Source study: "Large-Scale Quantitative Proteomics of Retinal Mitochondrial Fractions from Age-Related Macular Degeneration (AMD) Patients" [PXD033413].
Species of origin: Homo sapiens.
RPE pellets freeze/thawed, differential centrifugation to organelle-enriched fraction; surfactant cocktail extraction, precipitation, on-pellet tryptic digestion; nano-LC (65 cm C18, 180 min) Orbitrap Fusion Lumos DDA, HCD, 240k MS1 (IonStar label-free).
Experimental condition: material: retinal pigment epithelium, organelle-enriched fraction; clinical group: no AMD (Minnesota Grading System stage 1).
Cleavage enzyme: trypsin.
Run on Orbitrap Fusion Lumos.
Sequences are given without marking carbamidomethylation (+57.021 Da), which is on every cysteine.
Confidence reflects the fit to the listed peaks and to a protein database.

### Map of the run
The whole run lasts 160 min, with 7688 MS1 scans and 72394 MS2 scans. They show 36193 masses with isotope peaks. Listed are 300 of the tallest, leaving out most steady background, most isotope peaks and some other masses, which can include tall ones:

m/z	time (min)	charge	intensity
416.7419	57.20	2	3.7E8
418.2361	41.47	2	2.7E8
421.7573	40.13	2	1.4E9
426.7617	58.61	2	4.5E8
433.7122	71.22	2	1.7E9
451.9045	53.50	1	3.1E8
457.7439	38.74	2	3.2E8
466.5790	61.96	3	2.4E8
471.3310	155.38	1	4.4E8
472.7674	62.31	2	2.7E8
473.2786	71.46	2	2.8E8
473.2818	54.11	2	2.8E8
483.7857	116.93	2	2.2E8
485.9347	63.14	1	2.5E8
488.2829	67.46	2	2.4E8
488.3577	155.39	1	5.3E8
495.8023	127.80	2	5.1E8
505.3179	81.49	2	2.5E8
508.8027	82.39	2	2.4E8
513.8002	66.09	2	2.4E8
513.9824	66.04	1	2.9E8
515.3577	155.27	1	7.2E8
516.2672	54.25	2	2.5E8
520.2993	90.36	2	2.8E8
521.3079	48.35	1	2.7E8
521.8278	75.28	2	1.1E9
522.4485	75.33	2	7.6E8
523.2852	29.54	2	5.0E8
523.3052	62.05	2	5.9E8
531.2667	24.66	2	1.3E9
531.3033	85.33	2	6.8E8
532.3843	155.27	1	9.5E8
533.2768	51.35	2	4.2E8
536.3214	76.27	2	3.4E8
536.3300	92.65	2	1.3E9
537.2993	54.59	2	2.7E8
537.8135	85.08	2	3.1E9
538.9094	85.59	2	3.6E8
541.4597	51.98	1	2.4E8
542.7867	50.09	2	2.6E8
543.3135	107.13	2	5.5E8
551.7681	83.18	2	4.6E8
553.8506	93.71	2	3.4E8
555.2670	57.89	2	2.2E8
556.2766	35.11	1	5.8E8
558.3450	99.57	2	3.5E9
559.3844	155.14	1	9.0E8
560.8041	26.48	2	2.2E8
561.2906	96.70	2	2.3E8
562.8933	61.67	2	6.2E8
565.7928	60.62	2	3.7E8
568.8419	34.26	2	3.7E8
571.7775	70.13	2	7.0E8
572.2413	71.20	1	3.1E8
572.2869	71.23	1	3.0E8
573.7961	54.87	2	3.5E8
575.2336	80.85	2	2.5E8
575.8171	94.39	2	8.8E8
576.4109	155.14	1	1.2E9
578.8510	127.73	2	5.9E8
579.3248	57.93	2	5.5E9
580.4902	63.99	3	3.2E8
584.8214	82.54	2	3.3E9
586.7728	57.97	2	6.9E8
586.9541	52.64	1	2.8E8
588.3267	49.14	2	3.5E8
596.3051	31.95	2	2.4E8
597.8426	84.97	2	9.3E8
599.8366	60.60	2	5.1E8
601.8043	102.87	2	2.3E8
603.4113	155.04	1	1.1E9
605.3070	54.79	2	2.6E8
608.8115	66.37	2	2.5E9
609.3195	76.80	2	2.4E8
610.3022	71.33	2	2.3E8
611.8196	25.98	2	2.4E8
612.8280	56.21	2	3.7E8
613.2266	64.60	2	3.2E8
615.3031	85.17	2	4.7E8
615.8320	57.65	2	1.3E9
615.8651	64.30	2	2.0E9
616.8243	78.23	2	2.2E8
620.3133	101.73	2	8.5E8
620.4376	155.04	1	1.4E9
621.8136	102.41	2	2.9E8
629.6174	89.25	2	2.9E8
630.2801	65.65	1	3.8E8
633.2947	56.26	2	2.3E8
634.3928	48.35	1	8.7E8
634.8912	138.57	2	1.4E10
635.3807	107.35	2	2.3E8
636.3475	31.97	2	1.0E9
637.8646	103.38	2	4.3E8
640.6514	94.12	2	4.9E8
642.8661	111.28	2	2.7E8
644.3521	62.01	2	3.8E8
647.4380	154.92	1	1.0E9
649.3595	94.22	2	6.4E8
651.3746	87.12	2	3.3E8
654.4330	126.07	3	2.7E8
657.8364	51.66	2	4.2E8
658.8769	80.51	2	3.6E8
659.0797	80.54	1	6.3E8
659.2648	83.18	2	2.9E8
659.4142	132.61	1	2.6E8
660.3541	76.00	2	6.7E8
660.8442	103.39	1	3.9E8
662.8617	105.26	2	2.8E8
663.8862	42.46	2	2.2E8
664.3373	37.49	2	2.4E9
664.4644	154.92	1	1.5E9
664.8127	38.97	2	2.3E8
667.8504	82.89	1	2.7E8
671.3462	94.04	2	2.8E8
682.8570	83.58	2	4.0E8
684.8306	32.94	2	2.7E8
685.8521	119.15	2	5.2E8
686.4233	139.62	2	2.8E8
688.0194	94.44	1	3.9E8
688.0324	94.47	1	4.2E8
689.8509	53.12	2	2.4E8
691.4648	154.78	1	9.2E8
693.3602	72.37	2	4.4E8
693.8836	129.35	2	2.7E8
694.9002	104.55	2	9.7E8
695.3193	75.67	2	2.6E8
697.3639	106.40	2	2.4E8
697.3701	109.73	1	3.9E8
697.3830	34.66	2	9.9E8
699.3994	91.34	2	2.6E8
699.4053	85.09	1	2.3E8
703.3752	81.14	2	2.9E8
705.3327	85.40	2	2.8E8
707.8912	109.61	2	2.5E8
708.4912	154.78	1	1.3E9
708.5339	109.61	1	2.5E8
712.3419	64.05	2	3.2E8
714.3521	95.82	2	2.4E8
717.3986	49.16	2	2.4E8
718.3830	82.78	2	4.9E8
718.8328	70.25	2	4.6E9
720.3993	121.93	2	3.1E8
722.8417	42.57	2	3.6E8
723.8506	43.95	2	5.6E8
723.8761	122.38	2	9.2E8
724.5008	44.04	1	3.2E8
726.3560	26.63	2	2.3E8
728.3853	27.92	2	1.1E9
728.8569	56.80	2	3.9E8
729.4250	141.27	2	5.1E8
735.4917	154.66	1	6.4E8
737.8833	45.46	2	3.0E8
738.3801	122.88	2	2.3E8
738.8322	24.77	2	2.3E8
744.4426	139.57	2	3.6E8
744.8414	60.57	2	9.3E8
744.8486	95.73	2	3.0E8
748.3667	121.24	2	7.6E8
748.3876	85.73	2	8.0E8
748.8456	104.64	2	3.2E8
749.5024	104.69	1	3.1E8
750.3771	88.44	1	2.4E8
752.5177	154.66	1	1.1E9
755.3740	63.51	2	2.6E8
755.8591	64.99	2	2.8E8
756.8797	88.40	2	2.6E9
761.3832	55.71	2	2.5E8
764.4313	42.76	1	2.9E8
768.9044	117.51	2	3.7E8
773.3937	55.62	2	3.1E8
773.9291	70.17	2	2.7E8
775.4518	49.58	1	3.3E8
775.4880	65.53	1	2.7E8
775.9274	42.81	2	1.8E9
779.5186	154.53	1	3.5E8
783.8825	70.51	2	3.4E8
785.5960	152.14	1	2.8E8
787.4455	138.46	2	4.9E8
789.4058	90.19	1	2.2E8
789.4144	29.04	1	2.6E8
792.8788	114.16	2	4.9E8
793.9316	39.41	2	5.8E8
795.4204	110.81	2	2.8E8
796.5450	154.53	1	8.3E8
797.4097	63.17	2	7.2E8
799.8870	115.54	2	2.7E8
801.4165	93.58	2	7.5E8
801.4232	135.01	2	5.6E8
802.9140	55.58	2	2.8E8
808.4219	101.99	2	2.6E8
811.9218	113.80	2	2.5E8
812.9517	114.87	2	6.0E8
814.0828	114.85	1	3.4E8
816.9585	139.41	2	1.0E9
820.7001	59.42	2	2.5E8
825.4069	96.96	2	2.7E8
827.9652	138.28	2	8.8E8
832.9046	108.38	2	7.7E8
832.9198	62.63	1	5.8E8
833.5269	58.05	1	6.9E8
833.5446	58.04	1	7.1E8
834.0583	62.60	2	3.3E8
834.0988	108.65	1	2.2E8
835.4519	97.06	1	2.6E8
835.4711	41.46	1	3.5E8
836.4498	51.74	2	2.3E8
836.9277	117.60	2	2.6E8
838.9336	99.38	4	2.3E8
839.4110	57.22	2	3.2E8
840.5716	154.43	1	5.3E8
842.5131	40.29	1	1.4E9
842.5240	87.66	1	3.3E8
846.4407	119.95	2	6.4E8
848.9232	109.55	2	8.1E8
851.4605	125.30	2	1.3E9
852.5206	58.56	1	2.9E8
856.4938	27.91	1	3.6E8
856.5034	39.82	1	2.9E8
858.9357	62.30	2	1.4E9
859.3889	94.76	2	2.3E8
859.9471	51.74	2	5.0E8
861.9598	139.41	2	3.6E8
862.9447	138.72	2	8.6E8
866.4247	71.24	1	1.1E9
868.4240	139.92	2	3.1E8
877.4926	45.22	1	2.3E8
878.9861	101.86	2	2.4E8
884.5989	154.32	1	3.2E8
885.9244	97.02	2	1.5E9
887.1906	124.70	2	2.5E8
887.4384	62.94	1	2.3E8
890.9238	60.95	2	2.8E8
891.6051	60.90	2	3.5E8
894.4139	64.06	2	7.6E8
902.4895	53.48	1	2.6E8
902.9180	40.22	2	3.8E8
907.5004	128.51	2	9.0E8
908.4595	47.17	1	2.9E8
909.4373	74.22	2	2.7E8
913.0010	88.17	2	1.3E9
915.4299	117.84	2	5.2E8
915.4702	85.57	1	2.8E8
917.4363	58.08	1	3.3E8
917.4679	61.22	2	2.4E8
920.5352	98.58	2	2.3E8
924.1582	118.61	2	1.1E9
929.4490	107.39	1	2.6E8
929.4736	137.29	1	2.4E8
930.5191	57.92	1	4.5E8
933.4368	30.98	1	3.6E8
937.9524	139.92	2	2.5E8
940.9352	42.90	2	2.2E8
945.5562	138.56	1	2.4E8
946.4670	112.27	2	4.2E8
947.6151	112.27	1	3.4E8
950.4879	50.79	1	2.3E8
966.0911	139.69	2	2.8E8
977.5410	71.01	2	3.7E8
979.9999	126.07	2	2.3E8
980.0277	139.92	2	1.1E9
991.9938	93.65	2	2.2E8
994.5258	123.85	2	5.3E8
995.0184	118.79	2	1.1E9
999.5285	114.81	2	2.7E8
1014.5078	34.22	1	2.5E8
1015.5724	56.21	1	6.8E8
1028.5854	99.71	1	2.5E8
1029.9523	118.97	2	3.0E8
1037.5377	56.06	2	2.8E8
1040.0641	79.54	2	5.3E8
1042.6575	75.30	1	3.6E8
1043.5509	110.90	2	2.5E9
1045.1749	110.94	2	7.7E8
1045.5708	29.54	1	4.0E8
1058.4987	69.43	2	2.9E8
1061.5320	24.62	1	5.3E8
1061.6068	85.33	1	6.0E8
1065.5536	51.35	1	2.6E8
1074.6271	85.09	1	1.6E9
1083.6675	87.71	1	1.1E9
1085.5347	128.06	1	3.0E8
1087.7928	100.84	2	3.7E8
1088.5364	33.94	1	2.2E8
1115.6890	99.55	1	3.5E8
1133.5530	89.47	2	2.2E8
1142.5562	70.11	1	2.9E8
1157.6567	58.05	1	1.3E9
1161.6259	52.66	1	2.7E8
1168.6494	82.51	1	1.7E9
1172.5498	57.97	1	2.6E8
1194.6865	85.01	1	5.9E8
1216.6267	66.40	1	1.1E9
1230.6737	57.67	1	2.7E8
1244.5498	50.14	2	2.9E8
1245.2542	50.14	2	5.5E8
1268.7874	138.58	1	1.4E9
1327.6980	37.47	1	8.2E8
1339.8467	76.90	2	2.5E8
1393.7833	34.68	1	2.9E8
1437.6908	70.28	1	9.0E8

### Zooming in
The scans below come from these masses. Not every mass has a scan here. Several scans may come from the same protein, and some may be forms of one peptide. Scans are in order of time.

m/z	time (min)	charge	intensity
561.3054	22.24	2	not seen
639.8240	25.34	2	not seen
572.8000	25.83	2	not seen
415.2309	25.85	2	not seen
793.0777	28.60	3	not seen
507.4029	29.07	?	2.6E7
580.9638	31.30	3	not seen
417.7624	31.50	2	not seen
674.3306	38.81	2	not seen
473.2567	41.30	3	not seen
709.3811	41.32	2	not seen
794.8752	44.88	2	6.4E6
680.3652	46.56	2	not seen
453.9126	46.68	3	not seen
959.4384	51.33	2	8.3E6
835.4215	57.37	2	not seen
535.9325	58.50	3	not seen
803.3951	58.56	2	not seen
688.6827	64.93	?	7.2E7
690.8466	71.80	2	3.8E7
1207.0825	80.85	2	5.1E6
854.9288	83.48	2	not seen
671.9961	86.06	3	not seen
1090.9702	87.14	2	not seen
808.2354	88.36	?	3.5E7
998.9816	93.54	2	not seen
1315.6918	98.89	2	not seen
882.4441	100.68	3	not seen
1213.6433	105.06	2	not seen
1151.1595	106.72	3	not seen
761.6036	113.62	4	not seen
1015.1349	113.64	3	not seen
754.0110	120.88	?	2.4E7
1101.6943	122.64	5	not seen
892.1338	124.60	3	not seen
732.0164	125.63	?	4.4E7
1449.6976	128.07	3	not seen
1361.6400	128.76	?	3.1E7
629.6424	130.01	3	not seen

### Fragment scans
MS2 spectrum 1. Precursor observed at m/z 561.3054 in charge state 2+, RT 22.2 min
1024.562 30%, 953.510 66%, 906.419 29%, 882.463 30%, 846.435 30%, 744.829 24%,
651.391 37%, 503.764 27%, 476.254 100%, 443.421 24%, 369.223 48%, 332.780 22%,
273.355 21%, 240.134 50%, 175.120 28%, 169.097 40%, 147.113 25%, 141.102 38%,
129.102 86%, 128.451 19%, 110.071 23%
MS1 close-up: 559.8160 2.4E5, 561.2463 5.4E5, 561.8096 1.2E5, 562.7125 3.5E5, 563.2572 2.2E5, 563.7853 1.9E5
What each peak is:
175.120 y(1) +R
369.223 y(3) +PP
651.391 y(6) +PGK
882.463 y(9) +GSS
953.510 y(10) +A
1024.562 y(11) +A
169.097 b(2) +PA
240.134 b(3) +A
141.102 a(2)
Sequence: PAAGSSPGKPPR (prob. 99%)

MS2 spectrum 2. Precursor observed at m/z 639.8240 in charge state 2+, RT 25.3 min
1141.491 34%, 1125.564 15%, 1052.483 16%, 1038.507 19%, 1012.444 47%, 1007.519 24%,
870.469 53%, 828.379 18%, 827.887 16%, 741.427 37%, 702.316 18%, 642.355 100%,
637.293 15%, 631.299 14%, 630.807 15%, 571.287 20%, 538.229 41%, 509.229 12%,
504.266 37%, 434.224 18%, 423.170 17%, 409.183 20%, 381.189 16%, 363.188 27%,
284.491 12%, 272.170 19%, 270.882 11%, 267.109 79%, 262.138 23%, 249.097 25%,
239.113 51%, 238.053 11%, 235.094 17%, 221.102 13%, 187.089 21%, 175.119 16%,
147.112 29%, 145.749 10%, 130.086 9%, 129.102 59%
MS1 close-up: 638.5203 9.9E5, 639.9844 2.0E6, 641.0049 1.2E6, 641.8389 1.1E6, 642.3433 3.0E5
What each peak is:
175.119 y(1) +R
642.355 y(5)
741.427 y(6) +V
870.469 y(7) +E
1007.519 y(8) +H
504.266 y(8) 2+
409.183 b(4)
538.229 b(5) +E
637.293 b(6) +V
381.189 a(4)
Sequence: AAEHEVPLQER (prob. 99%)

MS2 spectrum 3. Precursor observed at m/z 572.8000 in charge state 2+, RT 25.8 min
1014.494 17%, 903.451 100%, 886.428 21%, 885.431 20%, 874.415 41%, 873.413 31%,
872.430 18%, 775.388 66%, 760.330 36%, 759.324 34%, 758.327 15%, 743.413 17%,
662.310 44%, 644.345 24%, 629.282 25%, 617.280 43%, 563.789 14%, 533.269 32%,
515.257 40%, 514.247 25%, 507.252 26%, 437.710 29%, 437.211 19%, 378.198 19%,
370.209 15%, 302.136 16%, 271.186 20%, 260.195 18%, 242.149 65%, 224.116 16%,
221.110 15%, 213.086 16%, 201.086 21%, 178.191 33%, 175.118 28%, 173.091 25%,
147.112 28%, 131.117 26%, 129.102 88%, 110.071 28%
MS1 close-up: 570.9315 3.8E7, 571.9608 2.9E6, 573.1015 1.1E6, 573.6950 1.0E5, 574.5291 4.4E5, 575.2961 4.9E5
What each peak is:
175.118 y(1) +R
533.269 y(4) +EQT
662.310 y(5) +E
775.388 y(6) +L
903.451 y(7) +Q
242.149 b(2) +LQ
370.209 b(3) +Q
515.257 y(4)-H2O
885.431 y(7)-H2O
886.428 y(7)-NH3
1014.494 y(8)-NH3
507.252 y(8)-H2O 2+
563.789 prec-H2O 2+
Sequence: LQQLEEQTR (prob. 99%)

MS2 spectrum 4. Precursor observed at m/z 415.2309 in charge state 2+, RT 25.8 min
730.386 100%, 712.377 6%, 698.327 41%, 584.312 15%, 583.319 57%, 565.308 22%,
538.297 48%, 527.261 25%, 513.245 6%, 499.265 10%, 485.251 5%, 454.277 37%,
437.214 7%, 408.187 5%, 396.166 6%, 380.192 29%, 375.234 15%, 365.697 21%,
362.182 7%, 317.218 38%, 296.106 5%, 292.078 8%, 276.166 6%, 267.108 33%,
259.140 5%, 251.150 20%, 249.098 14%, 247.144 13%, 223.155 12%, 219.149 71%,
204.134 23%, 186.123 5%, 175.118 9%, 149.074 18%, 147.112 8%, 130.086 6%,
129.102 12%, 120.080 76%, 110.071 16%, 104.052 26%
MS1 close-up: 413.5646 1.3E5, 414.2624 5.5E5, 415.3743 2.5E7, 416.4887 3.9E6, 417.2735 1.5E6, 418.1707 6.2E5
What each peak is:
147.112 y(1) +K
204.134 y(2) +G
317.218 y(3) +I
454.277 y(4) +H
583.319 y(5) +E
730.386 y(6) +F
365.697 y(6) 2+
247.144 b(2) +VF
513.245 b(4) +EH
129.102 y(1)-H2O
130.086 y(1)-NH3
186.123 y(2)-H2O
565.308 y(5)-H2O
712.377 y(6)-H2O
219.149 a(2)
485.251 a(4)
223.155 internal HI-CO
249.098 internal EH-H2O
251.150 internal HI
267.108 internal EH
362.182 internal EHI-H2O
380.192 internal EHI
437.214 internal EHIG
527.261 internal FEHI
110.071 immonium H
120.080 immonium F
Sequence: VFEHIGK (prob. 99%)

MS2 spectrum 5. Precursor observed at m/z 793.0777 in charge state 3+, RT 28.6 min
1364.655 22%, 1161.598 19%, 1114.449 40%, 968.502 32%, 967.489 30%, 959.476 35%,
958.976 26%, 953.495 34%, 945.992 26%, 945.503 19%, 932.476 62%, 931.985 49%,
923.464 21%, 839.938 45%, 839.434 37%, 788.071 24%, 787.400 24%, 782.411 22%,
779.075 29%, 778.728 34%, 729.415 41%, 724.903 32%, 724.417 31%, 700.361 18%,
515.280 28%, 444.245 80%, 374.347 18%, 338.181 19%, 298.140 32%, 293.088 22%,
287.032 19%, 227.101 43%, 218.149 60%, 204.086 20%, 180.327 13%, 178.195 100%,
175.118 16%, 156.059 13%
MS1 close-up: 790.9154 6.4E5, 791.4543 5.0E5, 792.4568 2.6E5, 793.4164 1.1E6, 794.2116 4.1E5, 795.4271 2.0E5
What each peak is:
218.149 y(2) +AK
444.245 y(4) +PE
515.280 y(5) +A
700.361 y(7) +GQ
968.502 y(18) 2+
724.417 b(12) 2+
839.434 b(14) 2+ +DD
931.985 b(16) 2+ +GQ
967.489 b(17) 2+ +A
959.476 y(18)-H2O 2+
923.464 b(16)-NH3 2+
958.976 b(17)-NH3 2+
787.400 prec-NH3 3+
298.140 internal APE
839.938 b(14) 2+ iso1
Sequence: QR(cit)RPLRPQVVTDDDGQAPEAK (prob. 35%); else QRR(cit)PLRPQVVTDDDGQAPEAK (prob. 25%); else Q(deam)RRPLRPQVVTDDDGQAPEAK (prob. 10%); else QRRPLR(cit)PQVVTDDDGQAPEAK (prob. 10%); else anything else (prob. 20%)
The peaks do not settle the modification site.

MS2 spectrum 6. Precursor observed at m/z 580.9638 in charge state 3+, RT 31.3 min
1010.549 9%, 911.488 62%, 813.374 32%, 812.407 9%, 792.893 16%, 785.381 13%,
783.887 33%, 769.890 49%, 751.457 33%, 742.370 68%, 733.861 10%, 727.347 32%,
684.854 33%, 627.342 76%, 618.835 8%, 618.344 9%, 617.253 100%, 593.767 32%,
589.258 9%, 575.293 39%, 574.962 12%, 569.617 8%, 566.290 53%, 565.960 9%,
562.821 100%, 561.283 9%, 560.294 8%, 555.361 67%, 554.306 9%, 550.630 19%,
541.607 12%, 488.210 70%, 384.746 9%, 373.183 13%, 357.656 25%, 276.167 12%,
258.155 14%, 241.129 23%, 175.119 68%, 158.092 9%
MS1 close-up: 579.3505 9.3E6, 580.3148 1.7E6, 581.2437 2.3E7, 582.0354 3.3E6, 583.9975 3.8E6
What each peak is:
175.119 y(1) +R
555.361 y(5)
384.746 y(7) 2+ +GR
562.821 y(10) 2+ +PVC
627.342 y(11) 2+ +E
684.854 y(12) 2+ +D
742.370 y(13) 2+ +D
258.155 b(2) +TR
373.183 b(3) +D
488.210 b(4) +D
617.253 b(5) +E
357.656 b(6) 2+ +P
813.374 b(7) +V
593.767 b(10) 2+ +CGR
727.347 b(13) 2+ +PLG
783.887 b(14) 2+ +I
158.092 y(1)-NH3
751.457 y(7)-NH3
911.488 y(8)-NH3
1010.549 y(9)-NH3
554.306 y(10)-NH3 2+
618.835 y(11)-NH3 2+
733.861 y(13)-NH3 2+
241.129 b(2)-NH3
589.258 a(5)
785.381 a(7)
574.962 prec-H2O 3+
575.293 prec-NH3 3+
Sequence: TRDDEPVCGRPLGIR (prob. 99%)

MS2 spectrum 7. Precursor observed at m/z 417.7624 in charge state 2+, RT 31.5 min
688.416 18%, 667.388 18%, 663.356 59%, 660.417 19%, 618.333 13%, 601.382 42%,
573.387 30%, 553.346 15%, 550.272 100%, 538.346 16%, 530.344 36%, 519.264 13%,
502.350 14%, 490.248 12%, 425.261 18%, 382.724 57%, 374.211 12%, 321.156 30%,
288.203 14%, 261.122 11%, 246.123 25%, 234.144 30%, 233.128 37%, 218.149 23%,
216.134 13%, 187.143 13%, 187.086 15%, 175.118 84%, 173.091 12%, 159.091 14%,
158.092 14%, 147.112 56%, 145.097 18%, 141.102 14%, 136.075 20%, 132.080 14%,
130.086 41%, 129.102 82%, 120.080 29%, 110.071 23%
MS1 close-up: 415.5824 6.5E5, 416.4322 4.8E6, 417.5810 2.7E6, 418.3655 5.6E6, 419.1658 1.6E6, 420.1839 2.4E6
What each peak is:
147.112 y(1) +K
234.144 y(2) +S
530.344 b(4)
601.382 b(5) +A
688.416 b(6) +S
129.102 y(1)-H2O
130.086 y(1)-NH3
216.134 y(2)-H2O
502.350 a(4)
573.387 a(5)
660.417 a(6)
120.080 immonium F
Sequence: RFILASK (prob. 80%); else anything else (prob. 20%)

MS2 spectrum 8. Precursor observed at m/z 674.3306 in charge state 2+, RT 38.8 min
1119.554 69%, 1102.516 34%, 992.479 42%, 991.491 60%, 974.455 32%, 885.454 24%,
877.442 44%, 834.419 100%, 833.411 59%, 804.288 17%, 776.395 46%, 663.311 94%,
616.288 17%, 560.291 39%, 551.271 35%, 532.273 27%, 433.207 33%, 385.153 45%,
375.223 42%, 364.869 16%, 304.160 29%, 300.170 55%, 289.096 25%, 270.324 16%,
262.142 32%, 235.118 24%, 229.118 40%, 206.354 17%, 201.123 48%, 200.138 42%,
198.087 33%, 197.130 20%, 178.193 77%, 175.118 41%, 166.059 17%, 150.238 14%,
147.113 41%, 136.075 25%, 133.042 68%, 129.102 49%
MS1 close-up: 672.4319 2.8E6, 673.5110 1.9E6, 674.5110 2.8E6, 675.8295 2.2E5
What each peak is:
175.118 y(1) +R
304.160 y(2) +E
433.207 y(3) +E
532.273 y(4) +V
663.311 y(5) +M
776.395 y(6) +L
877.442 y(7) +T
991.491 y(8) +N
1119.554 y(9) +Q
229.118 b(2) +VE
974.455 y(8)-NH3
1102.516 y(9)-NH3
551.271 y(9)-H2O 2+
616.288 y(10)-NH3 2+
201.123 a(2)
Sequence: VEQNTLMVEER (prob. 99%)

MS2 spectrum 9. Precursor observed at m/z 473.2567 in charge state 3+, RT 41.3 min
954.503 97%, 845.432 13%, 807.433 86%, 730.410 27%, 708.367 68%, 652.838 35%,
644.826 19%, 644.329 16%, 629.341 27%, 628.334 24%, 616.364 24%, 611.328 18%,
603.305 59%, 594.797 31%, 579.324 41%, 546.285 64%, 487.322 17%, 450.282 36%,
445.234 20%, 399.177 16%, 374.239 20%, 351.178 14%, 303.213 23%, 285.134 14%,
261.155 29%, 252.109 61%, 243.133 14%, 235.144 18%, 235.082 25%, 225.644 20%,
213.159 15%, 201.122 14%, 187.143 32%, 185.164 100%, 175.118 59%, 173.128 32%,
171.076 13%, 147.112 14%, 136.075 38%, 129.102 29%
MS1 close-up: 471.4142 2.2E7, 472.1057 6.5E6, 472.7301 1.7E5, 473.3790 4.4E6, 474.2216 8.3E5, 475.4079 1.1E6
What each peak is:
175.118 y(1) +R
303.213 y(2) +K
450.282 y(3) +F
225.644 y(3) 2+
579.324 y(4) +E
708.367 y(5) +E
807.433 y(6) +V
954.503 y(7) +F
546.285 y(8) 2+ +H
603.305 y(9) 2+ +N
652.838 y(10) 2+ +V
213.159 b(2) +LV
611.328 b(5) +NHF
594.797 y(9)-NH3 2+
644.329 y(10)-NH3 2+
185.164 a(2)
252.109 internal NH
285.134 internal HF
351.178 internal VNH
399.177 internal NHF
644.826 y(10)-NH3 2+ iso1
Sequence: LVNHFVEEFKR (prob. 99%)

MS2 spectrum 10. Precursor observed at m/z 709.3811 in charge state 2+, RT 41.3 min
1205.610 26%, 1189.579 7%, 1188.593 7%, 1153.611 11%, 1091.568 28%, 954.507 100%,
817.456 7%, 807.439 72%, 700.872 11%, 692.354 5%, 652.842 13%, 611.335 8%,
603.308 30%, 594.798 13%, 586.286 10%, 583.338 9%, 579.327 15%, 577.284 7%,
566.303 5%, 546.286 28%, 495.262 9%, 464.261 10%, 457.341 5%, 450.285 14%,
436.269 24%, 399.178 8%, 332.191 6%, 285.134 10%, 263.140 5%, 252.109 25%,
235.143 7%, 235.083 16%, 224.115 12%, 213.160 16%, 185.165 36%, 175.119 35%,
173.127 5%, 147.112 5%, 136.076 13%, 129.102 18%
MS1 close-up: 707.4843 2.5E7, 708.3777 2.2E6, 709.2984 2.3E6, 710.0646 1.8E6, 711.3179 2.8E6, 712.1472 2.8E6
Same neutral mass as scan 9, at another charge and at about the same time. Shared peaks include scan 9's y(1), y(3), y(4), y(6), y(7), y(8) 2+, y(9) 2+ and y(10) 2+.
What each peak is:
175.119 y(1) +R
450.285 y(3) +FK
579.327 y(4) +E
807.439 y(6) +VE
954.507 y(7) +F
1091.568 y(8) +H
546.286 y(8) 2+
1205.610 y(9) +N
603.308 y(9) 2+
652.842 y(10) 2+ +V
213.160 b(2) +LV
464.261 b(4) +NH
611.335 b(5) +F
1188.593 y(9)-NH3
594.798 y(9)-NH3 2+
185.165 a(2)
436.269 a(4)
583.338 a(5)
700.872 prec-NH3 2+
224.115 internal NH-CO
252.109 internal NH
285.134 internal HF
399.178 internal NHF
Sequence: LVNHFVEEFKR (prob. 99%)

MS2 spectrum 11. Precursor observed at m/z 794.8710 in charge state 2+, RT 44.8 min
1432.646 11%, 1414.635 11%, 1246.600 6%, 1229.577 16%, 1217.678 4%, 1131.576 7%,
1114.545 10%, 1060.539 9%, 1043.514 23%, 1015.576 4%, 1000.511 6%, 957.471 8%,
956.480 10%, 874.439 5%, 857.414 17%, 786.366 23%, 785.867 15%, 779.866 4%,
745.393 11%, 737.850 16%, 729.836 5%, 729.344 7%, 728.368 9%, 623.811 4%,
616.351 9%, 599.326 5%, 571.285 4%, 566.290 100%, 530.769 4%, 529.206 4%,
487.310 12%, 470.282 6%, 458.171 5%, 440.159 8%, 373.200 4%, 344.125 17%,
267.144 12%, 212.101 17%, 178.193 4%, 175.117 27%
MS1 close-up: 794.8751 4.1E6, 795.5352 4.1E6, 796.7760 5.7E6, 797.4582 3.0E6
What each peak is:
175.117 y(1) +R
487.310 y(4) +GVR
616.351 y(5) +E
745.393 y(6) +E
874.439 y(7) +E
1060.539 y(9) +SV
530.769 y(9) 2+
1131.576 y(10) +A
566.290 y(10) 2+
1246.600 y(11) +D
623.811 y(11) 2+
737.850 y(13) 2+ +PM
212.101 b(3) +GGP
458.171 b(5) +MD
529.206 b(6) +A
1414.635 b(14)
470.282 y(4)-NH3
599.326 y(5)-NH3
728.368 y(6)-NH3
857.414 y(7)-NH3
956.480 y(8)-NH3
1043.514 y(9)-NH3
1114.545 y(10)-NH3
1229.577 y(11)-NH3
729.344 y(13)-NH3 2+
440.159 b(5)-H2O
785.867 prec-H2O 2+
786.366 prec-NH3 2+
344.125 internal PMD
Sequence: GGPMDASVEEEGVRR (prob. 99%)

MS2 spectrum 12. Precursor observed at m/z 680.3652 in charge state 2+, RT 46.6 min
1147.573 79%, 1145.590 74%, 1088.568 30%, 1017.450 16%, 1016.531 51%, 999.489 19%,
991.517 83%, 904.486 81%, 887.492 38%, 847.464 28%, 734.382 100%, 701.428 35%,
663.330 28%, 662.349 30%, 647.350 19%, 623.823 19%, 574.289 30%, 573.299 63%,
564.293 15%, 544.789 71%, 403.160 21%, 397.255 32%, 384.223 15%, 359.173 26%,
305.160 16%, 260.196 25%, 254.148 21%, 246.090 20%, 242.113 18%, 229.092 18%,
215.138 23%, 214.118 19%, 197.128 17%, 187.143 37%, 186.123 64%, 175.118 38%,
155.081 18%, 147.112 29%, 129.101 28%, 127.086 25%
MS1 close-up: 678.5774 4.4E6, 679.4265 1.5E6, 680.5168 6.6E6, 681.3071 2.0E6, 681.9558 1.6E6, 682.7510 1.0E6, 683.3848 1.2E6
What each peak is:
147.112 y(1) +K
260.196 y(2) +L
397.255 y(3) +H
647.350 y(5) +SY
734.382 y(6) +S
847.464 y(7) +L
904.486 y(8) +G
991.517 y(9) +S
1088.568 y(10) +P
544.789 y(10) 2+
1145.590 y(11) +G
573.299 y(11) 2+
623.823 y(12) 2+ +T
215.138 b(2) +LT
129.101 y(1)-H2O
564.293 y(11)-H2O 2+
197.128 b(2)-H2O
254.148 b(3)-H2O
187.143 a(2)
127.086 internal GP-CO
155.081 internal GP
242.113 internal GPS
Sequence: LTGPSGLSSYHLK (prob. 99%)
Another precursor seems to contribute: NVMEADGIKLDR/2 at m/z 680.85, with y(1) 175.118, b(2) 214.118, y(6) 701.428, y(8) 887.492, y(9) 1016.531, y(10) 1147.573

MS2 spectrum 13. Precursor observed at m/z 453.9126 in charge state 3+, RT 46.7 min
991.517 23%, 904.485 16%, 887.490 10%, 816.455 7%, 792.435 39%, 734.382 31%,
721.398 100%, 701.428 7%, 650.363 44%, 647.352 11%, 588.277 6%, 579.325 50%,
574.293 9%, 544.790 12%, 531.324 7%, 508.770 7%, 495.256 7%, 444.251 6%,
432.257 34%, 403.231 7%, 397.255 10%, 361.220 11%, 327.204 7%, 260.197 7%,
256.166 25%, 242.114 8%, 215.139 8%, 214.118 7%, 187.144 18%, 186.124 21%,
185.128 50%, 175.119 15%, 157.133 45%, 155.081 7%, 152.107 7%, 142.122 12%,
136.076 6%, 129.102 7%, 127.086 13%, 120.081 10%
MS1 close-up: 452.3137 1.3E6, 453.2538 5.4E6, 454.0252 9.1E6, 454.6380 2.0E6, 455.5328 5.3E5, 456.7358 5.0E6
Same neutral mass as scan 12, in a different charge state and at about the same time. Recurring here: that scan's b(2), y(2), y(3), y(5), y(6), y(8), y(9) and y(10) 2+.
What each peak is:
260.197 y(2) +LK
397.255 y(3) +H
647.352 y(5) +SY
734.382 y(6) +S
904.485 y(8) +GL
991.517 y(9) +S
544.790 y(10) 2+ +P
215.139 b(2) +LT
129.102 y(1)-H2O
495.256 b(6)-H2O
187.144 a(2)
242.114 internal GPS
136.076 immonium Y
Sequence: LTGPSGLSSYHLK (prob. 99%)

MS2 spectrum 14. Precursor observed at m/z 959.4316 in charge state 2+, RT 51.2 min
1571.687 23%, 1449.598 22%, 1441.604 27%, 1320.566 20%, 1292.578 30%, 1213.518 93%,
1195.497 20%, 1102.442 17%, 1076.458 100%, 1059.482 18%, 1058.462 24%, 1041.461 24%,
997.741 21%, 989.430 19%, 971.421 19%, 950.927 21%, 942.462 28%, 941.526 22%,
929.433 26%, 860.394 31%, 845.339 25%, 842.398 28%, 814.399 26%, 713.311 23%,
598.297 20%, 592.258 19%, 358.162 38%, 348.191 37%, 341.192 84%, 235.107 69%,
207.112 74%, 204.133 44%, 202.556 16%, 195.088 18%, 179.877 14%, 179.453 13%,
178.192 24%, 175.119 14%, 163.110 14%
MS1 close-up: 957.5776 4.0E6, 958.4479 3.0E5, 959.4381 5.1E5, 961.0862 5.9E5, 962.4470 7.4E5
What each peak is: -
Sequence: no reliable match

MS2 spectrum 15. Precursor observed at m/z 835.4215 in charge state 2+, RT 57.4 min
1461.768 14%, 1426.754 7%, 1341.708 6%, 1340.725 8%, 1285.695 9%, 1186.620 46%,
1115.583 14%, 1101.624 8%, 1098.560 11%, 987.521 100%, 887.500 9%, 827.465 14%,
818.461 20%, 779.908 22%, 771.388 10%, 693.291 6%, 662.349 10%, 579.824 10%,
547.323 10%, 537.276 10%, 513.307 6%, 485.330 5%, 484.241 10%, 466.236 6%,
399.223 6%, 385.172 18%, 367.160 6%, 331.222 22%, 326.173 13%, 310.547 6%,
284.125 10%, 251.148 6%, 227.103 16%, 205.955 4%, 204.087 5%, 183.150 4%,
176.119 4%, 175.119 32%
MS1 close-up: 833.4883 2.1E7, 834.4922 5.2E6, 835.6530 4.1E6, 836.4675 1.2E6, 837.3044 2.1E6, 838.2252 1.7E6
What each peak is:
175.119 y(1) +R
547.323 y(5)
662.349 y(6) +D
987.521 y(9) +PEV
1115.583 y(10) +Q
1186.620 y(11) +A
1285.695 y(12) +V
385.172 b(4)
484.241 b(5) +V
1098.560 y(10)-NH3
367.160 b(4)-H2O
466.236 b(5)-H2O
537.276 b(6)-H2O
227.103 internal PE
284.125 internal GPE
326.173 internal PEV
Sequence: TGPEVAQPEVDTTLGR (prob. 90%)

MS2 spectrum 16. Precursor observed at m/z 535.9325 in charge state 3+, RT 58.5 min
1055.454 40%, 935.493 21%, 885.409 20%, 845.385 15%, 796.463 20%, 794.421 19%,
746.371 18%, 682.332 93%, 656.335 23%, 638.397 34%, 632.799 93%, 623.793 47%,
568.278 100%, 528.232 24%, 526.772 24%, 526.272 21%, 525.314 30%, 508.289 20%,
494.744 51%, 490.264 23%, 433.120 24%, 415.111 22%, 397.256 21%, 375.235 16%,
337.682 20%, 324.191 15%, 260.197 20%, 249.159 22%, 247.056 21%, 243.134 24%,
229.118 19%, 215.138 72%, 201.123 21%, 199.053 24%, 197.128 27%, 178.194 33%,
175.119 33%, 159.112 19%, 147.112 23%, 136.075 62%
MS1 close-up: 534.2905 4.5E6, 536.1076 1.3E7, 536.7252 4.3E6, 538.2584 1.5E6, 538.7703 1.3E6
What each peak is:
175.119 y(1) +R
337.682 y(5) 2+
494.744 y(8) 2+ +AQD
568.278 y(9) 2+ +F
632.799 y(10) 2+ +E
682.332 y(11) 2+ +V
243.134 b(2) +EL
623.793 y(10)-H2O 2+
324.191 b(3)-H2O
215.138 a(2)
201.123 internal VE-CO
229.118 internal VE
Sequence: ELVEFAQDDDRLR (prob. 99%)

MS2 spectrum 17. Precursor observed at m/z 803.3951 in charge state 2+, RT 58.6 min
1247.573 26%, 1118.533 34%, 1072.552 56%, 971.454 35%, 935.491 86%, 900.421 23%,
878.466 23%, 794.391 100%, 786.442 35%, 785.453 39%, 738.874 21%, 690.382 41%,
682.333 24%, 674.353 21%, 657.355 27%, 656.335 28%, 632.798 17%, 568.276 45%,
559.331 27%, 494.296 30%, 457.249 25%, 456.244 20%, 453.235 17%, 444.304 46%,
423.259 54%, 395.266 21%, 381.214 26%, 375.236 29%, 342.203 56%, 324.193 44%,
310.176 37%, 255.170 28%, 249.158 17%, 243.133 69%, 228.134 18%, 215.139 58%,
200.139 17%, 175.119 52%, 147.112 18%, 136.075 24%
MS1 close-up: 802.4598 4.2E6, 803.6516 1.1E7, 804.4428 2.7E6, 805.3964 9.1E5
Same neutral mass as scan 16, in a different charge state and at about the same time. Shared peaks include that scan's b(2), y(1), y(9) 2+, y(10) 2+ and y(11) 2+.
What each peak is:
175.119 y(1) +R
444.304 y(3) +RL
559.331 y(4) +D
674.353 y(5) +D
568.276 y(9) 2+
632.798 y(10) 2+ +E
682.333 y(11) 2+ +V
738.874 y(12) 2+ +L
243.133 b(2) +EL
342.203 b(3) +V
900.421 y(7)-NH3
971.454 y(8)-NH3
1247.573 y(10)-NH3
324.193 b(3)-H2O
453.235 b(4)-H2O
215.139 a(2)
794.391 prec-H2O 2+
Sequence: ELVEFAQDDDRLR (prob. 99%)

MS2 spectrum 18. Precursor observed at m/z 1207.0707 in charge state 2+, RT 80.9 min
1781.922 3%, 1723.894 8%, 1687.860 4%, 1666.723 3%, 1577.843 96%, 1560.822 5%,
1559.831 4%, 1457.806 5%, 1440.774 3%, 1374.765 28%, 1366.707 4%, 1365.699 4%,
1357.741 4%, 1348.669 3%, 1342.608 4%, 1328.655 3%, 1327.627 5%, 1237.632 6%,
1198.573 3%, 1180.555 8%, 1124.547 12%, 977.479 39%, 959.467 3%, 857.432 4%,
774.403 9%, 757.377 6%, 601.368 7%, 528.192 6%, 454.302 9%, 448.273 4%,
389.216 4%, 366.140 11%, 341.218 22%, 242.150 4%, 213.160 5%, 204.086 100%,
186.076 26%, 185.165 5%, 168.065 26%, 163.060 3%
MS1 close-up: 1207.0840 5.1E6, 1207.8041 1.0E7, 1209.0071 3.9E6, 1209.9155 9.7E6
What each peak is:
448.273 y(4)
774.403 y(7) +PND
213.160 b(2) +LV
341.218 b(3) +Q
454.302 b(4) +L
601.368 b(5) +F
757.377 y(7)-NH3
185.165 a(2)
168.065 HexNAc-2H2O
186.076 HexNAc-H2O
204.086 HexNAc
366.140 HexHexNAc
528.192 Hex2HexNAc
1374.765 Y0
1577.843 Y1
1723.894 Y1+Fuc
242.150 internal QL
389.216 internal QLF
Sequence: LVQLFPN(HexNAc2Hex3Fuc1)DTSLK (prob. 90%)

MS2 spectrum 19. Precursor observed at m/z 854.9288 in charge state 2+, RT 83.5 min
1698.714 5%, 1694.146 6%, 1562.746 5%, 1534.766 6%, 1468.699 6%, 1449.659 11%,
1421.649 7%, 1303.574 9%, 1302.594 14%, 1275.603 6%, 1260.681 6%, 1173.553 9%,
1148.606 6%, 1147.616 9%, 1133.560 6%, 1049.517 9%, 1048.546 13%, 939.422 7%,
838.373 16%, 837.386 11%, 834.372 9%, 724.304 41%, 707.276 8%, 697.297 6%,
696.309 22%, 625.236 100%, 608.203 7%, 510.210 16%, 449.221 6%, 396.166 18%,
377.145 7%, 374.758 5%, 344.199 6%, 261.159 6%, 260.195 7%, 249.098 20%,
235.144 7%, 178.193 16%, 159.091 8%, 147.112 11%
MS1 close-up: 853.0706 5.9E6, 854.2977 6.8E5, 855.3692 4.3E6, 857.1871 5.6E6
What each peak is:
147.112 y(1) +K
260.195 y(2) +L
834.372 b(8)
1173.553 b(11) +PLE
1302.594 b(12) +E
1449.659 b(13) +F
1562.746 b(14) +L
Sequence: GSRPYESGPLEEFLK (prob. 90%)

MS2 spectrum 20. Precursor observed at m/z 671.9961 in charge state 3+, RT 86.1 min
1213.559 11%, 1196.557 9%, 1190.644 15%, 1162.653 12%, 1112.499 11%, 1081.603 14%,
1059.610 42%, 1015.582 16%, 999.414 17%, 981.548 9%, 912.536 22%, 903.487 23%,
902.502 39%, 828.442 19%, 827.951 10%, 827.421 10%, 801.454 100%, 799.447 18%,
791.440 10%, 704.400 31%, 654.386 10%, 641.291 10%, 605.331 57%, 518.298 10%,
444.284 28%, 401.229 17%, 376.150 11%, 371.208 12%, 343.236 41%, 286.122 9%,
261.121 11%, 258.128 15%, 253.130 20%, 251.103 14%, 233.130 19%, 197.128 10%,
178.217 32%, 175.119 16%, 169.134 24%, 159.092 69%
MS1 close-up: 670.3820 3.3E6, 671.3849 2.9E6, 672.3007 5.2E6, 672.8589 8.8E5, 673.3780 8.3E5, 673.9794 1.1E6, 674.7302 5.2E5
What each peak is:
175.119 y(1) +R
518.298 y(4) +TLE
605.331 y(5) +S
704.400 y(6) +V
801.454 y(7) +P
401.229 y(7) 2+
902.502 y(8) +T
1015.582 y(9) +I
1162.653 y(10) +F
828.442 y(14) 2+
999.414 b(8)
1112.499 b(9) +I
1213.559 b(10) +T
169.134 internal PV-CO
197.128 internal PV
159.092 immonium W
Sequence: DGWNQNHFITPVSTLER (prob. 99%)

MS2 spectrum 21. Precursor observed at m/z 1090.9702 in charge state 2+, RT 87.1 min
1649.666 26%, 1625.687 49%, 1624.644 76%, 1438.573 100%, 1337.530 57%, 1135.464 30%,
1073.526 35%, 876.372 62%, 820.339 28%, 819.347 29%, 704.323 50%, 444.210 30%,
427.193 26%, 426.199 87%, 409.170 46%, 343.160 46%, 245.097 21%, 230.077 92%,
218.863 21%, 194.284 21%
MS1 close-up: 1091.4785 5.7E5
What each peak is:
704.323 y(6)
819.347 y(7) +D
876.372 y(8) +G
1135.464 y(10) +MQ
1337.530 y(12) +SD
1438.573 y(13) +T
1624.644 y(14) +W
230.077 b(2) +DN
343.160 b(3) +L
444.210 b(4) +T
426.199 b(4)-H2O
Sequence: DNLTLWTSDMQGDGEEQNK (prob. 99%)

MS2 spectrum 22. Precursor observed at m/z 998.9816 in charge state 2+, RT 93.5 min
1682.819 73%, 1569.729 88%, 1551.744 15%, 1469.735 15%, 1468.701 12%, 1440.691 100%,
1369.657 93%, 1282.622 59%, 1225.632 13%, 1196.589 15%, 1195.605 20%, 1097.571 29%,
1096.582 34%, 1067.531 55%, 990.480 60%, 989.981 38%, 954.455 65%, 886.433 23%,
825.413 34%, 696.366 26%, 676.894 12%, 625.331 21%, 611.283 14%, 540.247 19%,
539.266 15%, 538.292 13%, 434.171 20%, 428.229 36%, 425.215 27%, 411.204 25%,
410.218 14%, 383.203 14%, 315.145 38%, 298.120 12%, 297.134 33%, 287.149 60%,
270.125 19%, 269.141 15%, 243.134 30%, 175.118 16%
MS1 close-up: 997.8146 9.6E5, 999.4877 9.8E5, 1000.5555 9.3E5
What each peak is:
175.118 y(1) +R
425.215 y(3) +YS
538.292 y(4) +I
625.331 y(5) +S
696.366 y(6) +A
825.413 y(7) +E
954.455 y(8) +E
1067.531 y(9) +L
1195.605 y(10) +Q
1282.622 y(11) +S
1369.657 y(12) +S
1440.691 y(13) +A
1569.729 y(14) +E
1682.819 y(15) +L
315.145 b(2) +QW
428.229 b(3) +L
1551.744 y(14)-H2O
297.134 b(2)-H2O
298.120 b(2)-NH3
410.218 b(3)-H2O
411.204 b(3)-NH3
539.266 b(4)-H2O
540.247 b(4)-NH3
611.283 b(5)-NH3
287.149 a(2)
989.981 prec-H2O 2+
990.480 prec-NH3 2+
243.134 internal LE
Sequence: QWLEASSQLEEASIYSR (prob. 99%)

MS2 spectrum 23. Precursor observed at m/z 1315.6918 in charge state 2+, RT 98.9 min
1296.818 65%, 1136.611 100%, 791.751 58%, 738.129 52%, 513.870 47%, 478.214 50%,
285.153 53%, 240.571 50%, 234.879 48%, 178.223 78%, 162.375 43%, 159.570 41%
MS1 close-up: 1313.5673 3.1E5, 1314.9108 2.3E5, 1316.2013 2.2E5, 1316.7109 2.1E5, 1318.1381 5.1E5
What each peak is:
1136.611 y(10)
285.153 b(3) +NAV
Sequence: NAVAGLNQVNNQGLTPLHLACQLGK (prob. 60%); else anything else (prob. 40%)

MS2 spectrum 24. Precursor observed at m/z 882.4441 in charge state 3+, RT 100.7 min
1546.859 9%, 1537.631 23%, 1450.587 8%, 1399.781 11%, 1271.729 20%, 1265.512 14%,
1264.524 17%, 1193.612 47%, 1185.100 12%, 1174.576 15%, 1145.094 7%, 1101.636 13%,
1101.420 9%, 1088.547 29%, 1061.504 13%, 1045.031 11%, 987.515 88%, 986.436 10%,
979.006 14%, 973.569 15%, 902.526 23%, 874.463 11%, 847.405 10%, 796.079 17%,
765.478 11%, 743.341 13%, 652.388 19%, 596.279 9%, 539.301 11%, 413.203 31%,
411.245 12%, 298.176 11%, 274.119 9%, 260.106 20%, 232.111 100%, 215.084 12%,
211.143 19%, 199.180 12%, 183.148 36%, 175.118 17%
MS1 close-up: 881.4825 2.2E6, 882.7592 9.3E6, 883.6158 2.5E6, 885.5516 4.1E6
What each peak is:
175.118 y(1) +R
411.245 y(3) +HV
539.301 y(4) +Q
652.388 y(5) +L
765.478 y(6) +L
902.526 y(7) +H
973.569 y(8) +A
1101.636 y(9) +Q
1271.729 y(11) +GL
1399.781 y(12) +Q
1546.859 y(13) +F
874.463 y(15) 2+ +SN
987.515 y(17) 2+ +PE
1045.031 y(18) 2+ +D
1088.547 y(19) 2+ +S
1145.094 y(20) 2+ +L
1193.612 y(21) 2+ +P
796.079 y(21) 3+
260.106 b(2) +CV
979.006 y(17)-NH3 2+
1185.100 y(21)-NH3 2+
232.111 a(2)
183.148 internal PL-CO
211.143 internal PL
298.176 internal PLS
413.203 internal PLSD
Sequence: CVPLSDPESNFQGLQAHLLQHVR (prob. 99%)

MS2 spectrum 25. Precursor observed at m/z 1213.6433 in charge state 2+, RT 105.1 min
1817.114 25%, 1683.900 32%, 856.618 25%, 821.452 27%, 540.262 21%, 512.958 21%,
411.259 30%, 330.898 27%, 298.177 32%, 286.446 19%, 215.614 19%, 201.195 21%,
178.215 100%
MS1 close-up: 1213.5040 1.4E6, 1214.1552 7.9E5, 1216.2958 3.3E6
What each peak is:
821.452 y(7)
1683.900 y(16)
298.177 b(3) +SPI
411.259 b(4) +L
Sequence: SPILSSSASTSTLSSAKPFMSLVK (prob. 60%); else anything else (prob. 40%)

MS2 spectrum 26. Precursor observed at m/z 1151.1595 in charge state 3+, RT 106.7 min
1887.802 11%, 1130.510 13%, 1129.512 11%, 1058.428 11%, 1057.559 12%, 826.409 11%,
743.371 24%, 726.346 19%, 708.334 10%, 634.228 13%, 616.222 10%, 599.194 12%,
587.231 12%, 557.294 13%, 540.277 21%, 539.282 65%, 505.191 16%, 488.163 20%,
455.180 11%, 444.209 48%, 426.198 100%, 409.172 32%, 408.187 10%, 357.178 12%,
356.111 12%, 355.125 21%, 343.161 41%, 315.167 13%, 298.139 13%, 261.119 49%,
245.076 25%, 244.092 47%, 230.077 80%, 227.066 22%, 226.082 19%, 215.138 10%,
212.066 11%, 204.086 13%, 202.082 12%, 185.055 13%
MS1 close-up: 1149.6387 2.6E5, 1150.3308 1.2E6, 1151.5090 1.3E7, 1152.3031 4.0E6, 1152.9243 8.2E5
Compared with scan 21, the neutral mass is about 1270.53 Da heavier. Recurring here: that scan's b(2), b(3) and b(4).
What each peak is:
261.119 y(2) +NQ
505.191 y(4) +DE
634.228 y(5) +E
230.077 b(2) +DN
343.161 b(3) +L
444.209 b(4) +T
557.294 b(5) +L
743.371 b(6) +W
244.092 y(2)-NH3
488.163 y(4)-NH3
616.222 y(5)-H2O
212.066 b(2)-H2O
426.198 b(4)-H2O
539.282 b(5)-H2O
726.346 b(6)-NH3
826.409 b(7)-H2O
202.082 a(2)
315.167 a(3)
215.138 internal LT
227.066 internal ED-H2O
245.076 internal ED
357.178 internal LQD
Sequence: DNLTLWTSDMQGDGEEQNKEALQDVEDENQ (prob. 90%)

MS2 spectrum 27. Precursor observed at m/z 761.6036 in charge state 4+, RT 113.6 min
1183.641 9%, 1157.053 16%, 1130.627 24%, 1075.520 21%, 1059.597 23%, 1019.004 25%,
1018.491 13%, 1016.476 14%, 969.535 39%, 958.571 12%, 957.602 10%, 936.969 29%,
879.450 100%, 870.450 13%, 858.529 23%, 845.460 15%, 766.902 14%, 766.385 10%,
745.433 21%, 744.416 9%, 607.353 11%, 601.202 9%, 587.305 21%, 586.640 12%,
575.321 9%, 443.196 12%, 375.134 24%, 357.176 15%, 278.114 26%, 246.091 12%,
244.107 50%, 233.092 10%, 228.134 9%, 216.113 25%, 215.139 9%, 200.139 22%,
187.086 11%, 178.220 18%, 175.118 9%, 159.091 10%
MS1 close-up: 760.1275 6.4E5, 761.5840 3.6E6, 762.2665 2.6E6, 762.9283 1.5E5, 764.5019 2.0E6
What each peak is:
175.118 y(1) +R
607.353 y(5)
744.416 y(6) +H
845.460 y(7) +T
1059.597 y(9) +TL
1130.627 y(10) +A
879.450 y(15) 2+
586.640 y(15) 3+
936.969 y(16) 2+ +D
1018.491 y(17) 2+ +Y
1075.520 y(18) 2+ +N
1157.053 y(19) 2+ +Y
244.107 b(2) +GW
870.450 y(15)-H2O 2+
601.202 b(5)-NH3
216.113 a(2)
215.139 internal TL
246.091 internal MN
278.114 internal YN
357.176 internal NEI
375.134 internal MNE
159.091 immonium W
Sequence: GWMNEIYNYDPETYHATLTHSVFVR (prob. 99%)

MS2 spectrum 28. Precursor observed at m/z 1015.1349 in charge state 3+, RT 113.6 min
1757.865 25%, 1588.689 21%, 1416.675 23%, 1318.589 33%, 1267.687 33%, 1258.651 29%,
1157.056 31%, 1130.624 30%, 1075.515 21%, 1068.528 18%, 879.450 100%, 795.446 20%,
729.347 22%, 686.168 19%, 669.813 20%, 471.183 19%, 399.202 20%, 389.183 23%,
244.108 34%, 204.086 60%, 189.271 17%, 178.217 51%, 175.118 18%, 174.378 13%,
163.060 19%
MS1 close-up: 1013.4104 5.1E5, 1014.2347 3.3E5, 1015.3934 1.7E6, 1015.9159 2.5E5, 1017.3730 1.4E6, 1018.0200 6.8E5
Same neutral mass as scan 27, at another charge and at about the same time. The peaks in common include scan 27's b(2), y(1), y(10), y(15) 2+, y(18) 2+ and y(19) 2+.
What each peak is:
175.118 y(1) +R
1130.624 y(10)
1267.687 y(11) +H
1757.865 y(15)
879.450 y(15) 2+
1075.515 y(18) 2+ +NYD
1157.056 y(19) 2+ +Y
244.108 b(2) +GW
471.183 b(4)-H2O
Sequence: GWMNEIYNYDPETYHATLTHSVFVR (prob. 90%)

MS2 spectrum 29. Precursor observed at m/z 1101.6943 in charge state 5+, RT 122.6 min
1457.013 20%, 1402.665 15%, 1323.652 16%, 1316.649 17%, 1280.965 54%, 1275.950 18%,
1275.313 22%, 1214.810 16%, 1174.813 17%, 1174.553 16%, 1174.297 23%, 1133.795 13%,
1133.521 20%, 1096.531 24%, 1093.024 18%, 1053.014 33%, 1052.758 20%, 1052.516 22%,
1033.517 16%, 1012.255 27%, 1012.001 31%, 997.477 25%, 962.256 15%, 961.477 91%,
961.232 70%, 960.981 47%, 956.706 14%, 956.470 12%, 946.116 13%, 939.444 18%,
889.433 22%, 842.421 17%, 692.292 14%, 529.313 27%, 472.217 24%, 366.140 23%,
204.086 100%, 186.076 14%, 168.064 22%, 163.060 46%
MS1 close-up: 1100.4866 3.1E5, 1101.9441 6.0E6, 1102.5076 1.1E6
What each peak is:
529.313 y(4)
997.477 y(8)
1096.531 y(9) +V
1323.652 y(11) +NI
472.217 b(4)
692.292 b(6) +YG
1316.649 b(12)
1093.024 b(19)-NH3 2+
168.064 HexNAc-2H2O
186.076 HexNAc-H2O
204.086 HexNAc
366.140 HexHexNAc
960.981 Y1 4+
1280.965 Y1 3+
1402.665 Y3 3+
961.232 Y1 4+ iso1
961.477 Y1 4+ iso2
Sequence: RAEDYGPVEVISHWHPN(HexNAc2Hex9)ITINIVDDHTPWVK via the M+2 peak (prob. 90%)

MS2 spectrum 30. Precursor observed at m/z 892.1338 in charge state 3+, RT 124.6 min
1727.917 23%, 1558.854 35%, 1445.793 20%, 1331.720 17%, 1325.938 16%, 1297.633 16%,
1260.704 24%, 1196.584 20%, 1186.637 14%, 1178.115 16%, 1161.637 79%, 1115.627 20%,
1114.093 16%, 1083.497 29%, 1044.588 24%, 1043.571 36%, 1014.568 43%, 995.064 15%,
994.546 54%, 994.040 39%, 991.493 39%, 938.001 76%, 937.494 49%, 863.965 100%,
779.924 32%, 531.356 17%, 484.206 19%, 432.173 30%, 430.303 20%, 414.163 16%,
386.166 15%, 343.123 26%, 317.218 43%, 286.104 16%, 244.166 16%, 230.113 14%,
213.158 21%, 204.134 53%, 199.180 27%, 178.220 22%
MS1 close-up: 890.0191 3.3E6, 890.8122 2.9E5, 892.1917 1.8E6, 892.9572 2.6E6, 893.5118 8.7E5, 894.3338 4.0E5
What each peak is:
204.134 y(2) +GK
317.218 y(3) +I
430.303 y(4) +I
531.356 y(5) +T
1115.627 y(10)
779.924 y(14) 2+
863.965 y(16) 2+ +PA
937.494 y(17) 2+ +F
994.040 y(18) 2+ +I
1043.571 y(19) 2+ +V
432.173 b(5)
286.104 b(3)-H2O
343.123 b(4)-H2O
414.163 b(5)-H2O
213.158 internal VI
230.113 internal TGA
484.206 internal PAAED
938.001 y(17) 2+ iso1
994.546 y(18) 2+ iso1
Sequence: DSTGAR(cit)VIFPAAEDKDQDLITIIGK (prob. 90%)

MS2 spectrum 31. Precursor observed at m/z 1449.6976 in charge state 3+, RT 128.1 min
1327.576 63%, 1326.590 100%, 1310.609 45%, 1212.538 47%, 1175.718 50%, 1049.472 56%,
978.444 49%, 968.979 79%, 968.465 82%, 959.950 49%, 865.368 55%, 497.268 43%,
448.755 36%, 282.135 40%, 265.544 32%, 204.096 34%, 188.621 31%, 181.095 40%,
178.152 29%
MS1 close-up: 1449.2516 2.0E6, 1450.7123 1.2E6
What each peak is: -
Sequence: not identified

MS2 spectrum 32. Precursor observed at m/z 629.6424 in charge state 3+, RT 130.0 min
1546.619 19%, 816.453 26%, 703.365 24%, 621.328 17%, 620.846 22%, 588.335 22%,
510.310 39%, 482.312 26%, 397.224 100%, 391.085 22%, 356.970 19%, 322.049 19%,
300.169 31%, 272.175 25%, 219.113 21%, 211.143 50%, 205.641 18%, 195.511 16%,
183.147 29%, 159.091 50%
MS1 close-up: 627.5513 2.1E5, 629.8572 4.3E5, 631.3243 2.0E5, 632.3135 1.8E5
What each peak is:
588.335 y(6)
703.365 y(7) +D
816.453 y(8) +L
Sequence: YEFDLAFGQLDSPGSLK (prob. 60%); else anything else (prob. 40%)

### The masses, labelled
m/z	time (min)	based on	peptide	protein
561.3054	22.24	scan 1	PAAGSSPGKPPR	CST3
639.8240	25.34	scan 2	AAEHEVPLQER	RELCH
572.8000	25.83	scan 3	LQQLEEQTR	BIN3
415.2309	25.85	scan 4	VFEHIGK	CAT
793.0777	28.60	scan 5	QR(cit)RPLRPQVVTDDDGQAPEAK (only a guess)	APMAP, if the peptide is right
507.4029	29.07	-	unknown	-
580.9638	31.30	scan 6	TRDDEPVCGRPLGIR	APMAP
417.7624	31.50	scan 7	RFILASK (uncertain)	TEX2, if the peptide is right
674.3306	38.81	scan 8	VEQNTLMVEER	STX16
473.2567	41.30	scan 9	LVNHFVEEFKR	HSPA1A
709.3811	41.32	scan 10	LVNHFVEEFKR	HSPA1A
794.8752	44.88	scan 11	GGPMDASVEEEGVRR	CST3
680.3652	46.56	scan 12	LTGPSGLSSYHLK	ITPRIP
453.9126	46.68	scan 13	LTGPSGLSSYHLK	ITPRIP
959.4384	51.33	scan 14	unknown	-
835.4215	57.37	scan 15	TGPEVAQPEVDTTLGR	CES3
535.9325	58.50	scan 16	ELVEFAQDDDRLR	CLINT1
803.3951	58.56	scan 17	ELVEFAQDDDRLR	CLINT1
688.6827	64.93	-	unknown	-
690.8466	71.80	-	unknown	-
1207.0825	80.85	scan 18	LVQLFPN(HexNAc2Hex3Fuc1)DTSLK	ASPH
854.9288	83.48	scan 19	GSRPYESGPLEEFLK	PLA2G6
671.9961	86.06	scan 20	DGWNQNHFITPVSTLER	PKP4
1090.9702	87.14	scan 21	DNLTLWTSDMQGDGEEQNK	YWHAE
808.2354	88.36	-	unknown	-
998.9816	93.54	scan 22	QWLEASSQLEEASIYSR	ABHD16A
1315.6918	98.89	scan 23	NAVAGLNQVNNQGLTPLHLACQLGK (uncertain)	PLA2G6, if the peptide is right
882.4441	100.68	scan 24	CVPLSDPESNFQGLQAHLLQHVR	H6PD
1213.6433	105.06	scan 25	SPILSSSASTSTLSSAKPFMSLVK (uncertain)	TEX2, if the peptide is right
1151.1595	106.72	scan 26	DNLTLWTSDMQGDGEEQNKEALQDVEDENQ	YWHAE
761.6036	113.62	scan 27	GWMNEIYNYDPETYHATLTHSVFVR	TEX2
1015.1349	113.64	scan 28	GWMNEIYNYDPETYHATLTHSVFVR	TEX2
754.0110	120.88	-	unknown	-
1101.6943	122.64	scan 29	RAEDYGPVEVISHWHPN(HexNAc2Hex9)ITINIVDDHTPWVK via the M+2 peak	CLPTM1
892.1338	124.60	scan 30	DSTGAR(cit)VIFPAAEDKDQDLITIIGK	HDLBP
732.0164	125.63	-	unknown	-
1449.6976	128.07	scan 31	unknown	-
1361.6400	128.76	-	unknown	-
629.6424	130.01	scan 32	YEFDLAFGQLDSPGSLK (uncertain)	ITPRIP, if the peptide is right

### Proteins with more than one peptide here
- Scans 1 and 11: 2 peptides of Cystatin-C (CST3, P01034). These scans cover residues 23-34 and 37-51 of its 146 residues.
- Scans 21 and 26: 2 peptides of 14-3-3 protein epsilon (YWHAE, P62258). These scans cover residues 226-255 of its 255 residues.